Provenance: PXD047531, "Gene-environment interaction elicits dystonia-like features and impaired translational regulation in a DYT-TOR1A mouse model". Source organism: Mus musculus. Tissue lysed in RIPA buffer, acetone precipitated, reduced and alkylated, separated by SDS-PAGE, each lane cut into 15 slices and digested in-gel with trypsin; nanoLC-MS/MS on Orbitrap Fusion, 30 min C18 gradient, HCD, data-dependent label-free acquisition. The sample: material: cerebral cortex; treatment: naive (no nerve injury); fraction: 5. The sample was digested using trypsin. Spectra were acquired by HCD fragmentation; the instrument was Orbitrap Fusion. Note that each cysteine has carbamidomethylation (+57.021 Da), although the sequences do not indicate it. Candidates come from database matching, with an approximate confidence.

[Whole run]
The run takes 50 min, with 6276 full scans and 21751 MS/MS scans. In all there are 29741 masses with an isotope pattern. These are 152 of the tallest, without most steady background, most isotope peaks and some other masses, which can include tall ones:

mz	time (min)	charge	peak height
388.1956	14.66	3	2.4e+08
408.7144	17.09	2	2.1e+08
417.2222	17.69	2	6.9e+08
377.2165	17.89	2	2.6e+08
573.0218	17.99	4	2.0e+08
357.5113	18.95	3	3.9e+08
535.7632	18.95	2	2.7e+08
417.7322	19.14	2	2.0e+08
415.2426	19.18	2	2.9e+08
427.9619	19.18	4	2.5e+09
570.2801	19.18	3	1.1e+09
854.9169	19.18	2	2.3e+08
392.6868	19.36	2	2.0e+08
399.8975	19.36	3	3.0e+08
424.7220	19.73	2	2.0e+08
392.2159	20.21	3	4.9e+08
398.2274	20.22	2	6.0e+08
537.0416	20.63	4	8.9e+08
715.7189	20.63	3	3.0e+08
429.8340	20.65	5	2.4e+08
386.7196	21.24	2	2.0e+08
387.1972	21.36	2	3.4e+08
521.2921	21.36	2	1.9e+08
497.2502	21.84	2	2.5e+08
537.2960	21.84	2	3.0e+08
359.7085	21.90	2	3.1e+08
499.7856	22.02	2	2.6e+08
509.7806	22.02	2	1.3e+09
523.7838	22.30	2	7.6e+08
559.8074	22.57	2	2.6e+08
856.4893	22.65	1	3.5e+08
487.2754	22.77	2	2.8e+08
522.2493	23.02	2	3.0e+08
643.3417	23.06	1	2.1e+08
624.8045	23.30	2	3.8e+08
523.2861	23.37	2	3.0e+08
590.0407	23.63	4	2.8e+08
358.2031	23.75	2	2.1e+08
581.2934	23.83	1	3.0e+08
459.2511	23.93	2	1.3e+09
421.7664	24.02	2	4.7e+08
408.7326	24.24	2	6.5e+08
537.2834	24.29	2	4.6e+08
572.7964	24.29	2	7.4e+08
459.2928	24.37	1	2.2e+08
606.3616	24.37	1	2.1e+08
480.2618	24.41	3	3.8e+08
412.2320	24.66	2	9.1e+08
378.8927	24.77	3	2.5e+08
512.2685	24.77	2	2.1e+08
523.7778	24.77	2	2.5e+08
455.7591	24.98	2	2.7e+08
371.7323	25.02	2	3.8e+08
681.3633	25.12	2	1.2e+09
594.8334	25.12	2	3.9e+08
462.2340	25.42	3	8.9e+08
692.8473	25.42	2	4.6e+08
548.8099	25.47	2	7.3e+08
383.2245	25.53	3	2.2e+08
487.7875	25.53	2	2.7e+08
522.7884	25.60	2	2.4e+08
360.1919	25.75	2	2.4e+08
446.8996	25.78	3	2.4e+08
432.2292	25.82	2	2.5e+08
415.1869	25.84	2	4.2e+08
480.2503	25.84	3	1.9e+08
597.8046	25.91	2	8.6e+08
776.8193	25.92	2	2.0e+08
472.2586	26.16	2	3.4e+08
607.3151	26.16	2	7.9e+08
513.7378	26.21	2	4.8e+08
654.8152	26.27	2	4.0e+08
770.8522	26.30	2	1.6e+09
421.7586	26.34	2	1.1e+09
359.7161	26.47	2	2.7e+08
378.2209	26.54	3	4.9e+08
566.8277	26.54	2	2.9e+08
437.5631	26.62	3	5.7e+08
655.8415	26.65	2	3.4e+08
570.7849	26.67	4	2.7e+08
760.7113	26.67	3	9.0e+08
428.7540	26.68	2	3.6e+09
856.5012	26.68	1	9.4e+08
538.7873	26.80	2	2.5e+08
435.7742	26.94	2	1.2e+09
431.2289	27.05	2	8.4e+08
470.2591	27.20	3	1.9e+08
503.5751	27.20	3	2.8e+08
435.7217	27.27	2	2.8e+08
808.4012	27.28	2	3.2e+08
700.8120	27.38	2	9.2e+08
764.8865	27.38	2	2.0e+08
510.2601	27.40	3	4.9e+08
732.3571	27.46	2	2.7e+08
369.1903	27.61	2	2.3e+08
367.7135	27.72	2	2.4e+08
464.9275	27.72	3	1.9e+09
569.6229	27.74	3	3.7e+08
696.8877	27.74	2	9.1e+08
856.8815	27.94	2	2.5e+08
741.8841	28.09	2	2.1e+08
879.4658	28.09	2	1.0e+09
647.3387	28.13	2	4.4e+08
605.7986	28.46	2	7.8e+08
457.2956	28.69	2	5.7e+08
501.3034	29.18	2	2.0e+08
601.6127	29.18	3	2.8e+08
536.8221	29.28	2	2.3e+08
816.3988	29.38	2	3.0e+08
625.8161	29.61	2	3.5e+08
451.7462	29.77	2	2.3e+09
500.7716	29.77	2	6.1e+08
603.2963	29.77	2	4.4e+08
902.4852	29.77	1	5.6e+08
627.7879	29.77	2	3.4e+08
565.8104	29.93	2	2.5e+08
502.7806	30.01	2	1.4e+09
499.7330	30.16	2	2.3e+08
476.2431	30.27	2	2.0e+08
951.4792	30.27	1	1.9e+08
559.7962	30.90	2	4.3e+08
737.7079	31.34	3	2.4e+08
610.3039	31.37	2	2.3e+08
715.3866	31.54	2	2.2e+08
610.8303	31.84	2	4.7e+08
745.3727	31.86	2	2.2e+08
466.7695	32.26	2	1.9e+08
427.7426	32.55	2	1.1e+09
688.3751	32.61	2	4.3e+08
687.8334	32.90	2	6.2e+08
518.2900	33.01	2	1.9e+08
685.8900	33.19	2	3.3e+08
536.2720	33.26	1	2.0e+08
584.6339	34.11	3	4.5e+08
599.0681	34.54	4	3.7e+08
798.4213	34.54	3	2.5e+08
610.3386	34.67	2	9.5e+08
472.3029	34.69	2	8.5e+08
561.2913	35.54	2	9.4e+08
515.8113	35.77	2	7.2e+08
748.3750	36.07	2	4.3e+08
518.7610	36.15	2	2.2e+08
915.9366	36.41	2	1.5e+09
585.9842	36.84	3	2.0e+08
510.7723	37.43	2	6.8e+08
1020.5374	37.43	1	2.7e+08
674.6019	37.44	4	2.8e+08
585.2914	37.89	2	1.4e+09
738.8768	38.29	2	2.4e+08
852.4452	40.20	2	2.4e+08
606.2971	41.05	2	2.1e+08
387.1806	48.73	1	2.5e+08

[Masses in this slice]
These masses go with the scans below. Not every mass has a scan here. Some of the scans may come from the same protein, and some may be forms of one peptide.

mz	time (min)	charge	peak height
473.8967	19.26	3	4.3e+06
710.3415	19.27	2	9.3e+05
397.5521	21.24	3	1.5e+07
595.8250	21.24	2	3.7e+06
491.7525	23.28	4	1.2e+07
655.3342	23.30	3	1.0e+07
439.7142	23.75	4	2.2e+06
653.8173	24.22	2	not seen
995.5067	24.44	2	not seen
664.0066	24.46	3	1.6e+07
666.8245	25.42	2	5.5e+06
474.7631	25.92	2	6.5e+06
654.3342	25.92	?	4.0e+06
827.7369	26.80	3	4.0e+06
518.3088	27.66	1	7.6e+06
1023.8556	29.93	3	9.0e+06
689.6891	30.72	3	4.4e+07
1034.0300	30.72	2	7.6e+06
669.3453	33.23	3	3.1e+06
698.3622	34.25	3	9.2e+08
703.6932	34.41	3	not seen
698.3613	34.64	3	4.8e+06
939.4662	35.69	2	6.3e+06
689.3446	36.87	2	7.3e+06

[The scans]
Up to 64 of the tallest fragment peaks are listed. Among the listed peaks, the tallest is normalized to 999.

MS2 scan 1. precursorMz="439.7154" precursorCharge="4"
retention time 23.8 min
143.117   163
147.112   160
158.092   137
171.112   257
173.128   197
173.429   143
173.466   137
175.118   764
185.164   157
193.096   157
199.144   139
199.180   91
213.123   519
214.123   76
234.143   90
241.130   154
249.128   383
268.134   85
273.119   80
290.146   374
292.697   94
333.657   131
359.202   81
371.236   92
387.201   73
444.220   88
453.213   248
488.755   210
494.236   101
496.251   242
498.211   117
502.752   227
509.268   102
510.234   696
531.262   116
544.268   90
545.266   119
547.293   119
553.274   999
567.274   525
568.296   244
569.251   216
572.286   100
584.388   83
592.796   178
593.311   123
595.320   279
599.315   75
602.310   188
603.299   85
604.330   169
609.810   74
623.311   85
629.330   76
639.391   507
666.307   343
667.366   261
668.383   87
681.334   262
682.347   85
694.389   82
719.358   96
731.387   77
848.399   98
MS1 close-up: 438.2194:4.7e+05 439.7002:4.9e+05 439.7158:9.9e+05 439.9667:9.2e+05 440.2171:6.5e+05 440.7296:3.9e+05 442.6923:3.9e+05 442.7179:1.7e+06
Hits:
1) TREGQFREELGYDR: 0.99
Matched peaks: 175.118 (y1), 510.234 (y4), 567.274 (b9^2), 290.146 (y2), 453.213 (y3), 502.752 (b8^2), 592.796 (y9^2), 241.130 (b2-NH3), 158.092 (y1-NH3), 494.236 (b8-NH3^2), 572.286 (b5), 719.358 (b6), 444.220 (b4), 623.311 (y5), 359.202 (a3), 273.119 (y2-NH3), 387.201 (b3)

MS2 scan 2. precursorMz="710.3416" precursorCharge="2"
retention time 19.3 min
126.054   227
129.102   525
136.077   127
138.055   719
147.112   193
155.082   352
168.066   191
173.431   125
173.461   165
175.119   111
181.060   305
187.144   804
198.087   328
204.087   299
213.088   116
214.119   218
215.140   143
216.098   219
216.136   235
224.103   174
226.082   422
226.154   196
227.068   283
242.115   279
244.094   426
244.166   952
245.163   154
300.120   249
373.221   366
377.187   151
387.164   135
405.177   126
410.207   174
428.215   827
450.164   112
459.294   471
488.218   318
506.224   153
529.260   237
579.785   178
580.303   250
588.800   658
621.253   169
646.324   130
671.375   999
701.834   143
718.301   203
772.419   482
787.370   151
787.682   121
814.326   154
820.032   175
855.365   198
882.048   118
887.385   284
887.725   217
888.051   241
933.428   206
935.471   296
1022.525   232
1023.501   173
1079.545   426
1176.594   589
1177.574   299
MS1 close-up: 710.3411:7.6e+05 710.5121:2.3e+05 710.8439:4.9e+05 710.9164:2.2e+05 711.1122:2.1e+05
Hits:
1) QDPGSYTPDSKPK: 0.99
Matched peaks: 671.375 (y6), 244.166 (y2), 428.215 (internal PDSK), 588.800 (y11^2), 1176.594 (y11), 129.102 (y1-H2O), 772.419 (y7), 459.294 (y4), 244.094 (b2), 1079.545 (y10), 226.082 (b2-H2O), 935.471 (y8), 227.068 (b2-NH3), 242.115 (internal PGS), 300.120 (internal PDS), 1022.525 (y9), 216.098 (a2), 226.154 (y2-H2O), 147.112 (y1), 579.785 (y11-H2O^2), 224.103 (internal PGS-H2O), 506.224 (internal PGSYT), 701.834 (prec-NH3^2), 646.324 (y12^2), 136.077 (immonium Y), 405.177 (internal PGSY)

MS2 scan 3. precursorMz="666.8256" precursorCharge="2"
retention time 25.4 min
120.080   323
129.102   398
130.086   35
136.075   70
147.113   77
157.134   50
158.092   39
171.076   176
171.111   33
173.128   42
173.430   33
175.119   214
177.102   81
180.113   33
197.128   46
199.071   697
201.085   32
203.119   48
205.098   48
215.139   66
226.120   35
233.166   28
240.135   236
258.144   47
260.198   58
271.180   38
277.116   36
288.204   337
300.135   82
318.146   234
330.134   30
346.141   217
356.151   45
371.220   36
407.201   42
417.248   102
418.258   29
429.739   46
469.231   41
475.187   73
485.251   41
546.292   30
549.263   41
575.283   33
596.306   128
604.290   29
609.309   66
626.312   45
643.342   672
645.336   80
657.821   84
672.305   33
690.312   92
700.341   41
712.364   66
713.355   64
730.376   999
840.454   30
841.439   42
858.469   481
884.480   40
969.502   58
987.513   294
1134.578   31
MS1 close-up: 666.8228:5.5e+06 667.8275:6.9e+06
Hits:
1) [Delta:H(2)C(2)]-DGFEKSPEELR: 0.90
Matched peaks: 730.376 (y6), 199.071 (b2), 643.342 (y5), 858.469 (y7), 288.204 (y2), 120.080 (immonium F), 987.513 (y8), 240.135 (internal EK-H2O), 318.146 (a3), 346.141 (b3), 175.119 (y1), 171.076 (a2), 596.306 (y10^2), 417.248 (y3), 690.312 (b6), 657.821 (prec-H2O^2), 177.102 (internal GF-CO), 475.187 (b4), 712.364 (y6-H2O), 713.355 (y6-NH3), 969.502 (y8-H2O), 205.098 (internal GF), 258.144 (internal EK), 429.739 (y7^2), 626.312 (y5-NH3), 841.439 (y7-NH3), 485.251 (y8-H2O^2), 469.231 (internal PEEL), 158.092 (y1-NH3), 271.180 (y2-NH3), 672.305 (b6-H2O), 1134.578 (y9), 546.292 (y4), 840.454 (y7-H2O)

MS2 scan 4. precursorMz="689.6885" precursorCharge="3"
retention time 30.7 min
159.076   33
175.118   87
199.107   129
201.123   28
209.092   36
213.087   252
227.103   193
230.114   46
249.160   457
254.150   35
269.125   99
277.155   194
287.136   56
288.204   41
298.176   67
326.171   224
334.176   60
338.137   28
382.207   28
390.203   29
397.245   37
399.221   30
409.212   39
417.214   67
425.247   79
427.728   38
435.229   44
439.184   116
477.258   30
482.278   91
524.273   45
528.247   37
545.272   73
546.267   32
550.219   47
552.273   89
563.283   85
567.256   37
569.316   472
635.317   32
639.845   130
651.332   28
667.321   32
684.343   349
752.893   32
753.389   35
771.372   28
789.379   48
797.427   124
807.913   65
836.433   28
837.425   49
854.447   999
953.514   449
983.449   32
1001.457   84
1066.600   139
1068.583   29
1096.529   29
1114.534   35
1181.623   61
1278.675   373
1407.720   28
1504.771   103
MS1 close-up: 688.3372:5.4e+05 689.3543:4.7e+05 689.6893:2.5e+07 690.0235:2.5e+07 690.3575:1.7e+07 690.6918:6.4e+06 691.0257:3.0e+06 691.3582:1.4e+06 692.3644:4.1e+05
Hits:
1) YLGTQPEPDIVGLDSGHIR: 0.99
Matched peaks: 854.447 (y8), 569.316 (y5), 249.160 (a2), 953.514 (y9), 1278.675 (y12), 684.343 (y6), 213.087 (internal PD), 326.171 (internal PDI), 277.155 (b2), 227.103 (internal PE), 1066.600 (y10), 639.845 (y12^2), 199.107 (internal PE-CO), 797.427 (y7), 439.184 (internal PEPD), 1504.771 (y14), 269.125 (internal GTQ-H2O), 482.278 (y4), 175.118 (y1), 563.283 (b5), 1001.457 (b9), 545.272 (b5-H2O), 417.214 (b4-H2O), 807.913 (y15-H2O^2), 1181.623 (y11), 334.176 (b3), 287.136 (internal GTQ), 837.425 (y8-NH3), 789.379 (b7), 230.114 (internal TQ), 435.229 (b4), 288.204 (y2), 427.728 (y8^2), 209.092 (internal PE-H2O), 1114.534 (b10), 753.389 (y14^2 isotope), 159.076 (internal GT), 667.321 (y6-NH3), 983.449 (b9-H2O), 752.893 (y14^2), 399.221 (y7^2), 477.258 (y9^2), 1096.529 (b10-H2O), 651.332 (internal PEPDIV), 771.372 (b7-H2O), 836.433 (y8-H2O), 1407.720 (y13)

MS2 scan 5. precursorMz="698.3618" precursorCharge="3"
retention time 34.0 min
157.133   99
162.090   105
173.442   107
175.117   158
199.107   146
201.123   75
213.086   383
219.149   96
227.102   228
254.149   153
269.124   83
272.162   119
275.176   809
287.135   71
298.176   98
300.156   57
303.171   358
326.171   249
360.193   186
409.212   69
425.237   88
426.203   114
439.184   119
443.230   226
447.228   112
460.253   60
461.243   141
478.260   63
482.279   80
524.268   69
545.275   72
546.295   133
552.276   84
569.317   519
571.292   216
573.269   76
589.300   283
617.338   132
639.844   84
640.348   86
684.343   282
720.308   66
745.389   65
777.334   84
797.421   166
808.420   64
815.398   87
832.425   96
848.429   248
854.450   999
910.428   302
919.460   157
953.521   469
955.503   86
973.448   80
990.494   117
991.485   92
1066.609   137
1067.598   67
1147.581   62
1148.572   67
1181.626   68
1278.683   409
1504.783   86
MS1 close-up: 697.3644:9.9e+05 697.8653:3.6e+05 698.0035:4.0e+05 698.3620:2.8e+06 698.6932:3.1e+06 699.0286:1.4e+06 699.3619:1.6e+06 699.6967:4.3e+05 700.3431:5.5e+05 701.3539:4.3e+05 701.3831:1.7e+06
Relative to scan 4, this peptide measures about 26.02 Da heavier. Recurring here: scan 4's y7, y8, y9, y10, y11, y12, y12^2 and y14. Moved by the same mass: scan 4's b2 to 303.171, b3 to 360.193, b4 to 461.243, b5 to 589.300, b7 to 815.398.
Hits:
1) [Delta:H(2)C(2)]-YLGTQPEPDIVGLDSGHIR: 0.90
Matched peaks: 854.450 (y8), 275.176 (a2), 569.317 (y5), 953.521 (y9), 1278.683 (y12), 213.086 (internal PD), 303.171 (b2), 589.300 (b5), 684.343 (y6), 326.171 (internal PDI), 227.102 (internal PE), 443.230 (b4-H2O), 571.292 (b5-H2O), 360.193 (b3), 797.421 (y7), 175.117 (y1), 254.149 (internal LGT-H2O), 199.107 (internal PE-CO), 461.243 (b4), 1066.609 (y10), 439.184 (internal PEPD), 272.162 (internal LGT), 162.090 (a1), 425.237 (internal PDIV), 815.398 (b7), 640.348 (y12^2 isotope), 1504.783 (y14), 639.844 (y12^2), 269.124 (internal GTQ-H2O), 482.279 (y4), 287.135 (internal GTQ), 1181.626 (y11), 808.420 (y15-NH3^2)

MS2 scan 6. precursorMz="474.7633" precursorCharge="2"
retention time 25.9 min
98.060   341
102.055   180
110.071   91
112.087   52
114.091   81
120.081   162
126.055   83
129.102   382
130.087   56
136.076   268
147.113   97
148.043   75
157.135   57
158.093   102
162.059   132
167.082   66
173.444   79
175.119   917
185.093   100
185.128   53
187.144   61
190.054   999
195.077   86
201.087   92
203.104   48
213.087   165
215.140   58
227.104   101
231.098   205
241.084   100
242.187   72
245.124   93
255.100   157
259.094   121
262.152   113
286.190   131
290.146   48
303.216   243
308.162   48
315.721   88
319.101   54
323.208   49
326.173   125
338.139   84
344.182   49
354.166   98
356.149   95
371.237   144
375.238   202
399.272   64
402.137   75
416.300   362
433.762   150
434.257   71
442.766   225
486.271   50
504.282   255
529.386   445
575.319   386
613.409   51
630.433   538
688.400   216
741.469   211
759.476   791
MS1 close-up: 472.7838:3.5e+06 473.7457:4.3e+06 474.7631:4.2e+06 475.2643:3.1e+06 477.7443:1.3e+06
Hits:
1) [Acetyl]-M[Oxidation]ETLLKR: 0.99
Matched peaks: 190.054 (b1), 175.119 (y1), 759.476 (y6), 630.433 (y5), 529.386 (y4), 416.300 (y3), 303.216 (y2), 442.766 (prec-CH4SO^2), 741.469 (y6-H2O), 231.098 (internal ET), 102.055 (immonium E), 213.087 (internal ET-H2O), 255.100 (b2-CH4SO), 371.237 (y6-H2O^2), 162.059 (a1), 286.190 (y2-NH3), 326.173 (internal ETL-H2O), 158.093 (y1-NH3), 356.149 (b3-CH4SO), 315.721 (y5^2), 402.137 (b3-H2O), 242.187 (internal LK), 399.272 (y3-NH3), 187.144 (internal TL-CO), 215.140 (internal TL), 319.101 (b2), 112.087 (immonium R-NH3), 613.409 (y5-NH3), 344.182 (internal ETL), 203.104 (internal ET-CO)

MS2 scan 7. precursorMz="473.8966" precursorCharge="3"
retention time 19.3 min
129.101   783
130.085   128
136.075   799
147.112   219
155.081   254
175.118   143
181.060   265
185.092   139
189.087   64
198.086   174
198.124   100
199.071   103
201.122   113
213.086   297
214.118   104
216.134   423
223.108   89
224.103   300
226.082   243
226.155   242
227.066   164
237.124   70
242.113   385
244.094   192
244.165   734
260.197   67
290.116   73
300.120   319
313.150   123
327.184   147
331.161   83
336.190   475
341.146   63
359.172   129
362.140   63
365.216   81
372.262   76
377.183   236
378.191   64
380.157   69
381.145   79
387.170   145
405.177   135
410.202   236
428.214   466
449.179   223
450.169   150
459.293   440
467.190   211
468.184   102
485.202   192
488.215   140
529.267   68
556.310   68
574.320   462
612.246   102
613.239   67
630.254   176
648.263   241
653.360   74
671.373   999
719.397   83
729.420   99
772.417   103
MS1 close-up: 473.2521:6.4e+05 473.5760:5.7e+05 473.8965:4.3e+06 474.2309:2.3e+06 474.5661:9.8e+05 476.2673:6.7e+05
The same neutral mass as scan 2, in a different charge state and at about the same time. Recurring here: scan 2's b2, y1, y2, y4, y6 and y7.
Hits:
1) QDPGSYTPDSKPK: 0.99
Matched peaks: 671.373 (y6), 136.075 (immonium Y), 129.101 (y1-H2O), 244.165 (y2), 336.190 (y6^2), 428.214 (internal PDSK), 574.320 (y5), 459.293 (y4), 216.134 (internal SK), 242.113 (internal PGS), 300.120 (internal PDS), 224.103 (internal PGS-H2O), 213.086 (internal DP), 155.081 (internal PG), 226.082 (b2-H2O), 226.155 (y2-H2O), 648.263 (b6), 147.112 (y1), 467.190 (b5-H2O), 244.094 (b2), 485.202 (b5), 630.254 (b6-H2O), 227.066 (b2-NH3), 327.184 (y6-H2O^2), 185.092 (internal DP-CO), 405.177 (internal PGSY), 130.085 (y1-NH3), 313.150 (a3), 772.417 (y7), 198.124 (internal SK-H2O), 331.161 (internal DSK), 381.145 (b4-NH3), 372.262 (y3), 653.360 (y6-H2O), 380.157 (b4-H2O), 556.310 (y5-H2O), 341.146 (b3)

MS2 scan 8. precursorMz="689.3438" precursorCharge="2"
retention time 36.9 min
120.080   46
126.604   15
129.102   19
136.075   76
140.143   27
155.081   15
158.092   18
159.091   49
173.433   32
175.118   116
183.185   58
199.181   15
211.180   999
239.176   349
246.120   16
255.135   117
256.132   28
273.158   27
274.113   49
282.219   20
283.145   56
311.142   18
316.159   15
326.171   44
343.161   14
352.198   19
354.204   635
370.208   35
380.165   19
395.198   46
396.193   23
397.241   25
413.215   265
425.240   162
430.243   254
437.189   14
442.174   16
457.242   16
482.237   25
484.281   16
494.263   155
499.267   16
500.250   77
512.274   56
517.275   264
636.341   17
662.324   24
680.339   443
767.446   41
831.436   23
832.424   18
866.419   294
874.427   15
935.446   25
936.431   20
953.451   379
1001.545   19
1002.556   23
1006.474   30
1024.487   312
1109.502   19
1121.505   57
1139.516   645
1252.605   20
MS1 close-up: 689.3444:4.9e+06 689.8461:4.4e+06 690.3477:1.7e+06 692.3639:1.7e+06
Hits:
1) [Delta:H(2)C(2)]-VLDASWYSPGTR: 0.90
Matched peaks: 211.180 (a2), 1139.516 (y10), 354.204 (b3), 680.339 (y6), 953.451 (y8), 239.176 (b2), 1024.487 (y9), 866.419 (y7), 413.215 (y4-NH3), 517.275 (y5), 430.243 (y4), 425.240 (b4), 494.263 (b5-H2O), 175.118 (y1), 500.250 (y5-NH3), 136.075 (immonium Y), 1121.505 (y10-H2O), 512.274 (b5), 159.091 (immonium W), 1006.474 (y9-H2O), 256.132 (internal PGT), 935.446 (y8-H2O), 662.324 (y6-H2O), 936.431 (y8-NH3), 1252.605 (y11), 158.092 (y1-NH3), 499.267 (y5-H2O), 484.281 (a5), 316.159 (y3-NH3), 155.081 (internal PG), 343.161 (internal SPGT)

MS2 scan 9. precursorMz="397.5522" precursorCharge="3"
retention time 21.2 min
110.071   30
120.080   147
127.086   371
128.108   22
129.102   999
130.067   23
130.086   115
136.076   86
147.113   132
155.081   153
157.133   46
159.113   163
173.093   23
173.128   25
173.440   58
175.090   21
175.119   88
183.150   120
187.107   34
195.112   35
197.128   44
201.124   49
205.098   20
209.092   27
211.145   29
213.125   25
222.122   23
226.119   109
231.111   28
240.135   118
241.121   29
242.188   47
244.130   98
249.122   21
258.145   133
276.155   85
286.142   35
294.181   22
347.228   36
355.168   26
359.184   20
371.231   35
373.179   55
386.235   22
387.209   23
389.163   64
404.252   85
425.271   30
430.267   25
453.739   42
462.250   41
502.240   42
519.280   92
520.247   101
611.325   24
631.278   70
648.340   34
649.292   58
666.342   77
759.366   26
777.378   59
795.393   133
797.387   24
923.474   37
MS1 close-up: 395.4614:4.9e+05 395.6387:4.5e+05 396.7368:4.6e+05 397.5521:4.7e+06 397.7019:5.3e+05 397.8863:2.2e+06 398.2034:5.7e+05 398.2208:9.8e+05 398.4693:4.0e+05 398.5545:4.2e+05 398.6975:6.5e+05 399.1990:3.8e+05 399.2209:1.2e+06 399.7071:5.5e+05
Hits:
1) GPLKEFDKEK: 0.99
Matched peaks: 129.102 (y1-H2O), 127.086 (a2), 155.081 (b2), 120.080 (immonium F), 258.145 (y2-H2O), 795.393 (y6), 147.113 (y1), 130.086 (y1-NH3), 519.280 (y4), 276.155 (y2), 404.252 (y3), 666.342 (y5), 777.378 (y6-H2O), 453.739 (y7-NH3^2), 462.250 (y7^2), 923.474 (y7), 371.231 (internal LKE), 648.340 (y5-H2O), 130.067 (y2-NH3^2), 386.235 (y3-H2O)

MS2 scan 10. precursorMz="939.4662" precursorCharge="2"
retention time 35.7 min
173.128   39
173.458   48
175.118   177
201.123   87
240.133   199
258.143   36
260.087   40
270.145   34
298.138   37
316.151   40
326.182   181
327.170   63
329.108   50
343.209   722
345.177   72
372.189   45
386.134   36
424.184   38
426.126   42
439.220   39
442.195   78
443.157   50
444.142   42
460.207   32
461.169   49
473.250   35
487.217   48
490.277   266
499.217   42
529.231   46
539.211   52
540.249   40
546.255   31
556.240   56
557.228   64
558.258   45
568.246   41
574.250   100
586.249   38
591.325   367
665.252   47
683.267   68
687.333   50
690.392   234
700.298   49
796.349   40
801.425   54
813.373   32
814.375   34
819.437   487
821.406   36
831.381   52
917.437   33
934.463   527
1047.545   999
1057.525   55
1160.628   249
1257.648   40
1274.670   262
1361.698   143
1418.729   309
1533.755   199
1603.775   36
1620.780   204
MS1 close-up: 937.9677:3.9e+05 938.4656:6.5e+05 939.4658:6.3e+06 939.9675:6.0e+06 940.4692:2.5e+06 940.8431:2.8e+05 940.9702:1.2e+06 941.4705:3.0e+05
Hits:
1) GSISDGSNILDEVTFPAR: 0.99
Matched peaks: 1047.545 (y9), 343.209 (y3), 934.463 (y8), 819.437 (y7), 591.325 (y5), 1418.729 (y13), 490.277 (y4), 1274.670 (y11), 1160.628 (y10), 690.392 (y6), 1620.780 (y15), 1533.755 (y14), 240.133 (b3-H2O), 326.182 (y3-NH3), 175.118 (y1), 1361.698 (y12), 201.123 (internal SI), 442.195 (b5-H2O), 345.177 (b4), 327.170 (b4-H2O), 801.425 (y7-H2O), 831.381 (b9), 700.298 (b8-H2O), 372.189 (internal GSNI), 499.217 (b6-H2O), 260.087 (internal SDG), 1257.648 (y11-NH3), 316.151 (internal ISD), 173.128 (internal SI-CO), 586.249 (b7-H2O), 298.138 (internal ISD-H2O), 258.143 (b3), 1603.775 (y15-NH3), 473.250 (y4-NH3), 814.375 (b9-H2O isotope), 917.437 (y8-NH3), 813.373 (b9-H2O), 460.207 (b5)

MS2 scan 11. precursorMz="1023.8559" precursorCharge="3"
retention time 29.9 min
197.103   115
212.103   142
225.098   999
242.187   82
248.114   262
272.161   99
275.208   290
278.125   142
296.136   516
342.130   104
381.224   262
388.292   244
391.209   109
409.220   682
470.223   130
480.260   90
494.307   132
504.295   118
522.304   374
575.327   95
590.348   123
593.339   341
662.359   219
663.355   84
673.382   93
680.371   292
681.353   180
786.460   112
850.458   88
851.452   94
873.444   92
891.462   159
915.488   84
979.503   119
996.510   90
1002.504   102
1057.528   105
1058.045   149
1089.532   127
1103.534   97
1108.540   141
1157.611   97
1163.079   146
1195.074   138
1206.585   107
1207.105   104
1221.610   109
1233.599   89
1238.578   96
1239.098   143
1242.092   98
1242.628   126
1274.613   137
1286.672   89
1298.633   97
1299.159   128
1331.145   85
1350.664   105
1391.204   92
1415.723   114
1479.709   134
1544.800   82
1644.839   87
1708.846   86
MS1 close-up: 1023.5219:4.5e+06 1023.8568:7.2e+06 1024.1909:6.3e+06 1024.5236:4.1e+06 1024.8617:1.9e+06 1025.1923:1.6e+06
Hits: not identified

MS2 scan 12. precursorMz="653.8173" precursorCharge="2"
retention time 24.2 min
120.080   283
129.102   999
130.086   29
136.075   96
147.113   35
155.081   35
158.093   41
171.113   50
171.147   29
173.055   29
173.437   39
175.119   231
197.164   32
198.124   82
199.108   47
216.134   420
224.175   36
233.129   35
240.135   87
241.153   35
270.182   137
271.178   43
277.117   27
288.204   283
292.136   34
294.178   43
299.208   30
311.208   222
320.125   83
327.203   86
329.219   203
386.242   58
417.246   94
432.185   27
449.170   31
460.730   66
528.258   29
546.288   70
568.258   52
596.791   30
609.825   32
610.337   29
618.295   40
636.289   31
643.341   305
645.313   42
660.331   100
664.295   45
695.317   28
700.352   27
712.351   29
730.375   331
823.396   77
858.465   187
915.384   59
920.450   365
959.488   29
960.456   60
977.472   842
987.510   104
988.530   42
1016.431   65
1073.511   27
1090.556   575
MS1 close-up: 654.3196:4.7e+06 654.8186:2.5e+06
Compared with scan 3, this peptide measures about 26.02 Da lighter. Shared peaks include scan 3's y1, y2, y3, y4, y5, y6, y7 and y8. Moved by the same mass: that scan's b2 to 173.055, b3 to 320.125, b4 to 449.170, b6 to 664.295.
Hits:
1) DGFEKSPEELR: 0.99
Matched peaks: 730.375 (y6), 643.341 (y5), 288.204 (y2), 120.080 (immonium F), 175.119 (y1), 858.465 (y7), 987.510 (y8), 417.246 (y3), 320.125 (b3), 546.288 (y4), 664.295 (b6), 271.178 (y2-NH3), 645.313 (prec-NH3^2), 158.093 (y1-NH3), 449.170 (b4), 173.055 (b2)

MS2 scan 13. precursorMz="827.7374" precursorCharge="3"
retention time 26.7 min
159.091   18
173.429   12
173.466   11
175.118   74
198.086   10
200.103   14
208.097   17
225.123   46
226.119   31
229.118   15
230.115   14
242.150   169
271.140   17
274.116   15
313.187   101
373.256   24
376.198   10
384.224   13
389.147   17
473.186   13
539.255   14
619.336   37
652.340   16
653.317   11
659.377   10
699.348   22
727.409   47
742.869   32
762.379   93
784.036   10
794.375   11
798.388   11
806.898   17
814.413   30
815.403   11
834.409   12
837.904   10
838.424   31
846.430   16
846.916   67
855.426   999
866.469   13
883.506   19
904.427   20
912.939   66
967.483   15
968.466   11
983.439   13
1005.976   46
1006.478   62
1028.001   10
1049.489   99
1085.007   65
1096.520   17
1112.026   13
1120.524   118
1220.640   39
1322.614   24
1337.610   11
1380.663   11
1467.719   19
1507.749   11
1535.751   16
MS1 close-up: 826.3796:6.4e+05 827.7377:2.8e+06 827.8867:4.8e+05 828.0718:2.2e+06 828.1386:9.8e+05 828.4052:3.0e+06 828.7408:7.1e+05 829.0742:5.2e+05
Hits:
1) LQAASWDPQSCPQERPAGEVVR: 0.99
Matched peaks: 855.426 (y15^2), 242.150 (b2), 1120.524 (y20^2), 313.187 (b3), 1049.489 (y18^2), 175.118 (y1), 846.916 (y15-NH3^2), 912.939 (y16^2), 1085.007 (y19^2), 1006.478 (y17^2 isotope), 727.409 (y7), 225.123 (b2-NH3), 1005.976 (y17^2), 1220.640 (y11-NH3), 619.336 (y11^2), 742.869 (y13^2), 226.119 (internal PQ), 373.256 (y3), 699.348 (y12^2), 904.427 (y16-NH3^2), 883.506 (y8), 1467.719 (y13-NH3), 159.091 (immonium W), 806.898 (y14^2), 389.147 (internal SWD), 271.140 (internal QAA), 229.118 (internal EV), 274.116 (internal SW), 200.103 (internal QA), 230.115 (internal AAS), 1112.026 (y20-NH3^2), 384.224 (b4), 1380.663 (y12-NH3), 798.388 (y14-NH3^2)

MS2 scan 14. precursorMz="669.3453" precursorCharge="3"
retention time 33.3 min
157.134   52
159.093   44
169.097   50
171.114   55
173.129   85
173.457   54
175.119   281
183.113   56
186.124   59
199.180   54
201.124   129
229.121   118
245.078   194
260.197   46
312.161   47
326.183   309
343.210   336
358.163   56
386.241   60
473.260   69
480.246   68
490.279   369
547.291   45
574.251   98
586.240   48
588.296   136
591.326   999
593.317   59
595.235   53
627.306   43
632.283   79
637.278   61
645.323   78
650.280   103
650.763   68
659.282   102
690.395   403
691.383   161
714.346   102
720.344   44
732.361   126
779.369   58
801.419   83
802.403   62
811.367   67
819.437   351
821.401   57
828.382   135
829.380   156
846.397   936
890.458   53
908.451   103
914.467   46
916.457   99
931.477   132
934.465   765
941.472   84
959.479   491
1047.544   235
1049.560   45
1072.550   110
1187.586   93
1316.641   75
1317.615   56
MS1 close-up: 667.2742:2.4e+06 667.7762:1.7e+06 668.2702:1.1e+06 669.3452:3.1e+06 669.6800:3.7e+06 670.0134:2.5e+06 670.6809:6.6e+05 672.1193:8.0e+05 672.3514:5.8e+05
Relative to scan 10, the neutral mass is about 128.10 Da heavier. Recurring here: scan 10's y1, y3, y4, y5, y6, y7, y8 and y9. Moved by the same mass: that scan's b3 to 386.241 (b4 here), b5 to 588.296 (b6 here), b9 to 959.479 (b10 here).
Hits:
1) KGSISDGSNILDEVTFPAR: 0.99
Matched peaks: 591.326 (y5), 846.397 (b9), 934.465 (y8), 959.479 (b10), 690.395 (y6), 490.279 (y4), 819.437 (y7), 343.210 (y3), 326.183 (y3-NH3), 175.119 (y1), 1047.544 (y9), 245.078 (internal DE), 829.380 (b9-NH3), 588.296 (b6), 828.382 (b9-H2O), 201.124 (internal SI), 732.361 (b8), 229.121 (internal LD), 714.346 (b8-H2O), 916.457 (b18^2), 1187.586 (b12), 173.129 (internal SI-CO), 941.472 (b10-H2O), 801.419 (y7-H2O), 645.323 (b7), 1316.641 (b13), 480.246 (b10^2), 802.403 (y7-NH3), 386.241 (b4), 186.124 (b2), 183.113 (internal SI-H2O), 358.163 (b8-NH3^2), 169.097 (b2-NH3), 627.306 (b7-H2O)

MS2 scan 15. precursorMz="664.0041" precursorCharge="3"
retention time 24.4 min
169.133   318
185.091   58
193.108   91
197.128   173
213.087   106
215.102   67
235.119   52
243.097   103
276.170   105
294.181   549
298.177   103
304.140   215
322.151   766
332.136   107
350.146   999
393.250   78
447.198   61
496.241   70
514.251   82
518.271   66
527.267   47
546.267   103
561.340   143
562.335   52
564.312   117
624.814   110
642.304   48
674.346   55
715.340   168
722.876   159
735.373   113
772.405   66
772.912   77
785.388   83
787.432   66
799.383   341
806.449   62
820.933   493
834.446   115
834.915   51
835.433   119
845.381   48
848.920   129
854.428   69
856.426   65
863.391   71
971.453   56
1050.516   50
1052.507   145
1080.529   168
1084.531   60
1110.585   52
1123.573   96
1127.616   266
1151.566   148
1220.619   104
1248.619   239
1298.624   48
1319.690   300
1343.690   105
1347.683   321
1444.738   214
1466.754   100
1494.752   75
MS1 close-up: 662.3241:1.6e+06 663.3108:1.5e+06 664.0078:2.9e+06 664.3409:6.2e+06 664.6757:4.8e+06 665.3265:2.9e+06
Hits:
1) [Delta:H(2)C(2)]-EGHPVTSEPSRPEPAVFK: 0.85
Matched peaks: 350.146 (b3), 322.151 (a3), 294.181 (y2), 820.933 (y15^2), 799.383 (b15^2), 1127.616 (y10), 1444.738 (y13), 197.128 (y3^2), 715.340 (b13^2), 722.876 (y13^2), 561.340 (y5), 848.920 (b16^2), 564.312 (y10^2), 332.136 (b3-H2O), 213.087 (b2), 1343.690 (y12), 276.170 (y2-H2O), 298.177 (internal PVT), 546.267 (b5), 514.251 (internal PVTSE), 393.250 (y3), 772.912 (y14^2 isotope), 863.391 (b8), 787.432 (y7), 518.271 (a5), 772.405 (y14^2), 447.198 (b4), 185.091 (a2), 1110.585 (y10-NH3), 235.119 (internal HP), 642.304 (b12-NH3^2), 845.381 (b8-H2O)

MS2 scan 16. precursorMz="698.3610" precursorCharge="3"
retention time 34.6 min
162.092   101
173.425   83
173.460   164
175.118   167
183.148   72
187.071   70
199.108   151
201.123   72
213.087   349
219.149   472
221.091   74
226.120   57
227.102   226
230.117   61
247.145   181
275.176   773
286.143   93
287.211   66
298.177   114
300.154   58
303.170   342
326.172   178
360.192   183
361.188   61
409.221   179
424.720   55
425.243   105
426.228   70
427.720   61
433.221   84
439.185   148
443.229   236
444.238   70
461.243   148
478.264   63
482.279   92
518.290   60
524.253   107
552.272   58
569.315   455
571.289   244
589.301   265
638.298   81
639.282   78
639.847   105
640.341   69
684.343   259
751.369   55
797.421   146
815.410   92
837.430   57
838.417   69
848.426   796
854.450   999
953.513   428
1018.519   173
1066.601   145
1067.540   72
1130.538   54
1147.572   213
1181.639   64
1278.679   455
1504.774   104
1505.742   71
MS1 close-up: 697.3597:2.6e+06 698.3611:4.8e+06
Same precursor as scan 5. The peaks in common include scan 5's y7, y8, y9, y10, y11, y12, y12^2 and y14.
Hits:
1) [Delta:H(2)C(2)]-YLGTQPEPDIVGLDSGHIR: 0.85
Matched peaks: 854.450 (y8), 275.176 (a2), 569.315 (y5), 1278.679 (y12), 953.513 (y9), 213.087 (internal PD), 303.170 (b2), 589.301 (b5), 684.343 (y6), 571.289 (b5-H2O), 443.229 (b4-H2O), 227.102 (internal PE), 360.192 (b3), 326.172 (internal PDI), 175.118 (y1), 199.108 (internal PE-CO), 439.185 (internal PEPD), 461.243 (b4), 797.421 (y7), 1066.601 (y10), 639.847 (y12^2), 1504.774 (y14), 162.092 (a1), 482.279 (y4), 1181.639 (y11), 427.720 (y8^2), 837.430 (y8-NH3), 226.120 (internal QP)

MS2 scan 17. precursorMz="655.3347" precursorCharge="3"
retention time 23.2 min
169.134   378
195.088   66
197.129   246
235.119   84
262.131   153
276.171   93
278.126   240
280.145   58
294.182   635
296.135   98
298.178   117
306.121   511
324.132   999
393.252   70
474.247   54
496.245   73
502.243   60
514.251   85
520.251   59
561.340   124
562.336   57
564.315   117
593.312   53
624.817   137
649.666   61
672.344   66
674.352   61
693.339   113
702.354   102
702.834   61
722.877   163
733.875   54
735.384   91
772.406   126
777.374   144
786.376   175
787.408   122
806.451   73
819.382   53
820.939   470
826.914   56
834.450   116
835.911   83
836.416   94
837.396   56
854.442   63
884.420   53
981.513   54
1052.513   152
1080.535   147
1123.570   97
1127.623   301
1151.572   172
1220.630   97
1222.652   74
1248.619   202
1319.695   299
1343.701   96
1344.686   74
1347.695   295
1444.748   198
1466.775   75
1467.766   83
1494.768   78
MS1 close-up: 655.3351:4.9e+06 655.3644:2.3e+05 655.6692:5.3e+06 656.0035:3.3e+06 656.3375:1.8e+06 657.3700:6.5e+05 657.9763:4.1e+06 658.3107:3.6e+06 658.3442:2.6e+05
Compared with scan 15, the neutral mass is about 26.01 Da lighter. Recurring here: scan 15's y5, y10, y10^2, y12, y13, y13^2, y14^2 and y15^2. Shifted by that mass, divided by the ion's charge: scan 15's b3 to 324.132, b5 to 520.251, b15^2 to 786.376, b16^2 to 835.911.
Hits:
1) EGHPVTSEPSRPEPAVFK: 0.90
Matched peaks: 324.132 (b3), 294.182 (y2), 306.121 (b3-H2O), 820.939 (y15^2), 1127.623 (y10), 197.129 (y3^2), 1444.748 (y13), 786.376 (b15^2), 722.877 (y13^2), 777.374 (b15-H2O^2), 772.406 (y14^2), 561.340 (y5), 564.315 (y10^2), 298.178 (internal PVT), 296.135 (a3), 1343.701 (y12), 836.416 (b16^2 isotope), 276.171 (y2-H2O), 514.251 (internal PVTSE), 235.119 (internal HP), 835.911 (b16^2), 393.252 (y3), 195.088 (internal GH), 672.344 (y12^2), 649.666 (prec-NH3^3), 502.243 (b5-H2O), 520.251 (b5), 826.914 (b16-H2O^2), 593.312 (y16^3)

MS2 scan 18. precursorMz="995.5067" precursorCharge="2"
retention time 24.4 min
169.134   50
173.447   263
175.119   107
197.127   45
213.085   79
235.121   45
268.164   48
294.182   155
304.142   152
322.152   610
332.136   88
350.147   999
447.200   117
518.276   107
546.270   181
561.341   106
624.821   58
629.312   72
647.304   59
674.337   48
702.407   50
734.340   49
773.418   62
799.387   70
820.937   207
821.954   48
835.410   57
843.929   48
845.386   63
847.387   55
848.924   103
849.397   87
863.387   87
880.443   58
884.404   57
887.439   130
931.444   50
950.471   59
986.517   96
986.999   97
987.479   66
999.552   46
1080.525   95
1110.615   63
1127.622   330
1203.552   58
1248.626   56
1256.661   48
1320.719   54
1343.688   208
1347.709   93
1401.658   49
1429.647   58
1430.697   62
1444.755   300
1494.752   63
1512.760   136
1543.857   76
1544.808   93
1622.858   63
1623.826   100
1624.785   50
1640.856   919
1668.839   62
Same neutral mass as scan 15, in a different charge state and at about the same time. Shared peaks include that scan's b15^2, b16^2, y2, y5, y10, y12, y13 and y15^2.
Hits:
1) [Delta:H(2)C(2)]-EGHPVTSEPSRPEPAVFK: 0.85
Matched peaks: 350.147 (b3), 1640.856 (y15), 322.152 (a3), 1127.622 (y10), 1444.755 (y13), 1343.688 (y12), 820.937 (y15^2), 546.270 (b5), 294.182 (y2), 447.200 (b4), 518.276 (a5), 561.341 (y5), 848.924 (b16^2), 1623.826 (y15-NH3), 986.999 (prec-NH3^2), 986.517 (prec-H2O^2), 332.136 (b3-H2O), 863.387 (b8), 213.085 (b2), 629.312 (b6-H2O), 799.387 (b15^2), 1622.858 (y15-H2O), 845.386 (b8-H2O), 1110.615 (y10-NH3), 647.304 (b6), 1203.552 (b11), 880.443 (y16-H2O^2), 1429.647 (b13), 169.134 (internal PV-CO), 734.340 (b7), 1256.661 (y11), 268.164 (internal PAV), 197.127 (internal PV), 235.121 (internal HP)

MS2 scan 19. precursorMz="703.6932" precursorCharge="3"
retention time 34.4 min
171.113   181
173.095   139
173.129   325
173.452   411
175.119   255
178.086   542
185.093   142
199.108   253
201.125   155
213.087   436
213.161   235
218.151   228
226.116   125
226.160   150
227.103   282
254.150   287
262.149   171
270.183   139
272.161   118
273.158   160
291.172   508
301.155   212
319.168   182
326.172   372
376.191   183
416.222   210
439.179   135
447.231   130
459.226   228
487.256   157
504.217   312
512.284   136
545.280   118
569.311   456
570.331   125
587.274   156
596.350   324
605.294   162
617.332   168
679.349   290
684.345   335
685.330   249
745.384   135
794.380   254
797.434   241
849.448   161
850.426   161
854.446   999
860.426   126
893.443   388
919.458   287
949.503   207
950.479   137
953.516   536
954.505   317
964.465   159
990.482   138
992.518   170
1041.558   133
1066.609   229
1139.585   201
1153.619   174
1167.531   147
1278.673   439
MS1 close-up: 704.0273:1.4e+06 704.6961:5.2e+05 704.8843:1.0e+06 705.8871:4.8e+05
Compared with scan 4, this peptide measures about 42.01 Da heavier. The peaks in common include scan 4's y1, y5, y6, y7, y8, y9, y10 and y12. Moved by the same mass: scan 4's b2 to 319.168, b3 to 376.191, b5 to 605.294.
Hits:
1) [Acetyl]-YLGTQPEPDIVGLDSGHIR: 0.85
Matched peaks: 854.446 (y8), 178.086 (a1), 953.516 (y9), 291.172 (a2), 569.311 (y5), 1278.673 (y12), 326.172 (internal PDI), 684.345 (y6), 254.150 (internal LGT-H2O), 175.119 (y1), 685.330 (b6-NH3), 797.434 (y7), 1066.609 (y10), 459.226 (b4-H2O), 301.155 (b2-H2O), 376.191 (b3), 319.168 (b2), 605.294 (b5), 587.274 (b5-H2O), 270.183 (internal IVG), 272.161 (internal LGT)

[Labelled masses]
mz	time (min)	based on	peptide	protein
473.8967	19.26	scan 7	QDPGSYTPDSKPK	Mlc1
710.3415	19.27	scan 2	QDPGSYTPDSKPK	Mlc1
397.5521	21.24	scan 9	GPLKEFDKEK	Mlc1
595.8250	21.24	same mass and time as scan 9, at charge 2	GPLKEFDKEK	Mlc1
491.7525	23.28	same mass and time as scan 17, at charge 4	EGHPVTSEPSRPEPAVFK	Tst
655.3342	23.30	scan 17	EGHPVTSEPSRPEPAVFK	Tst
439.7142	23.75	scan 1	TREGQFREELGYDR	Mlc1
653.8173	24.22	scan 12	DGFEKSPEELR	Tst
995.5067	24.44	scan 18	[Delta:H(2)C(2)]-EGHPVTSEPSRPEPAVFK	Tst
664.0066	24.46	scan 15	[Delta:H(2)C(2)]-EGHPVTSEPSRPEPAVFK	Tst
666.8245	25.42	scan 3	[Delta:H(2)C(2)]-DGFEKSPEELR	Tst
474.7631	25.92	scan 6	[Acetyl]-M[Oxidation]ETLLKR	Fn3krp
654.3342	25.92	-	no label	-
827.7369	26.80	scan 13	LQAASWDPQSCPQERPAGEVVR	Mlc1
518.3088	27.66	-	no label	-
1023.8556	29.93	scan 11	no label	-
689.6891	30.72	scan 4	YLGTQPEPDIVGLDSGHIR	Tst
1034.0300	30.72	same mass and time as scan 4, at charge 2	YLGTQPEPDIVGLDSGHIR	Tst
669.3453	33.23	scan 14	KGSISDGSNILDEVTFPAR	Mlc1
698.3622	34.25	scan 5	[Delta:H(2)C(2)]-YLGTQPEPDIVGLDSGHIR	Tst
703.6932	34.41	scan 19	[Acetyl]-YLGTQPEPDIVGLDSGHIR	Tst
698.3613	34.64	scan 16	[Delta:H(2)C(2)]-YLGTQPEPDIVGLDSGHIR	Tst
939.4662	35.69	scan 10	GSISDGSNILDEVTFPAR	Mlc1
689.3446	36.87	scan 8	[Delta:H(2)C(2)]-VLDASWYSPGTR	Tst

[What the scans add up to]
- Scans 1, 2, 7, 9, 10, 13 and 14: 6 peptides of Membrane protein MLC1 (Mlc1, Q8VHK5). These scans cover residues 2-15, 29-41, 181-199 and 340-371 of its 382 residues.
- Scans 3, 4, 5, 8, 12, 15, 16, 17, 18 and 19: 4 peptides of Thiosulfate sulfurtransferase (Tst, P52196). These scans cover residues 31-42, 137-154, 188-206 and 220-230 of its 297 residues.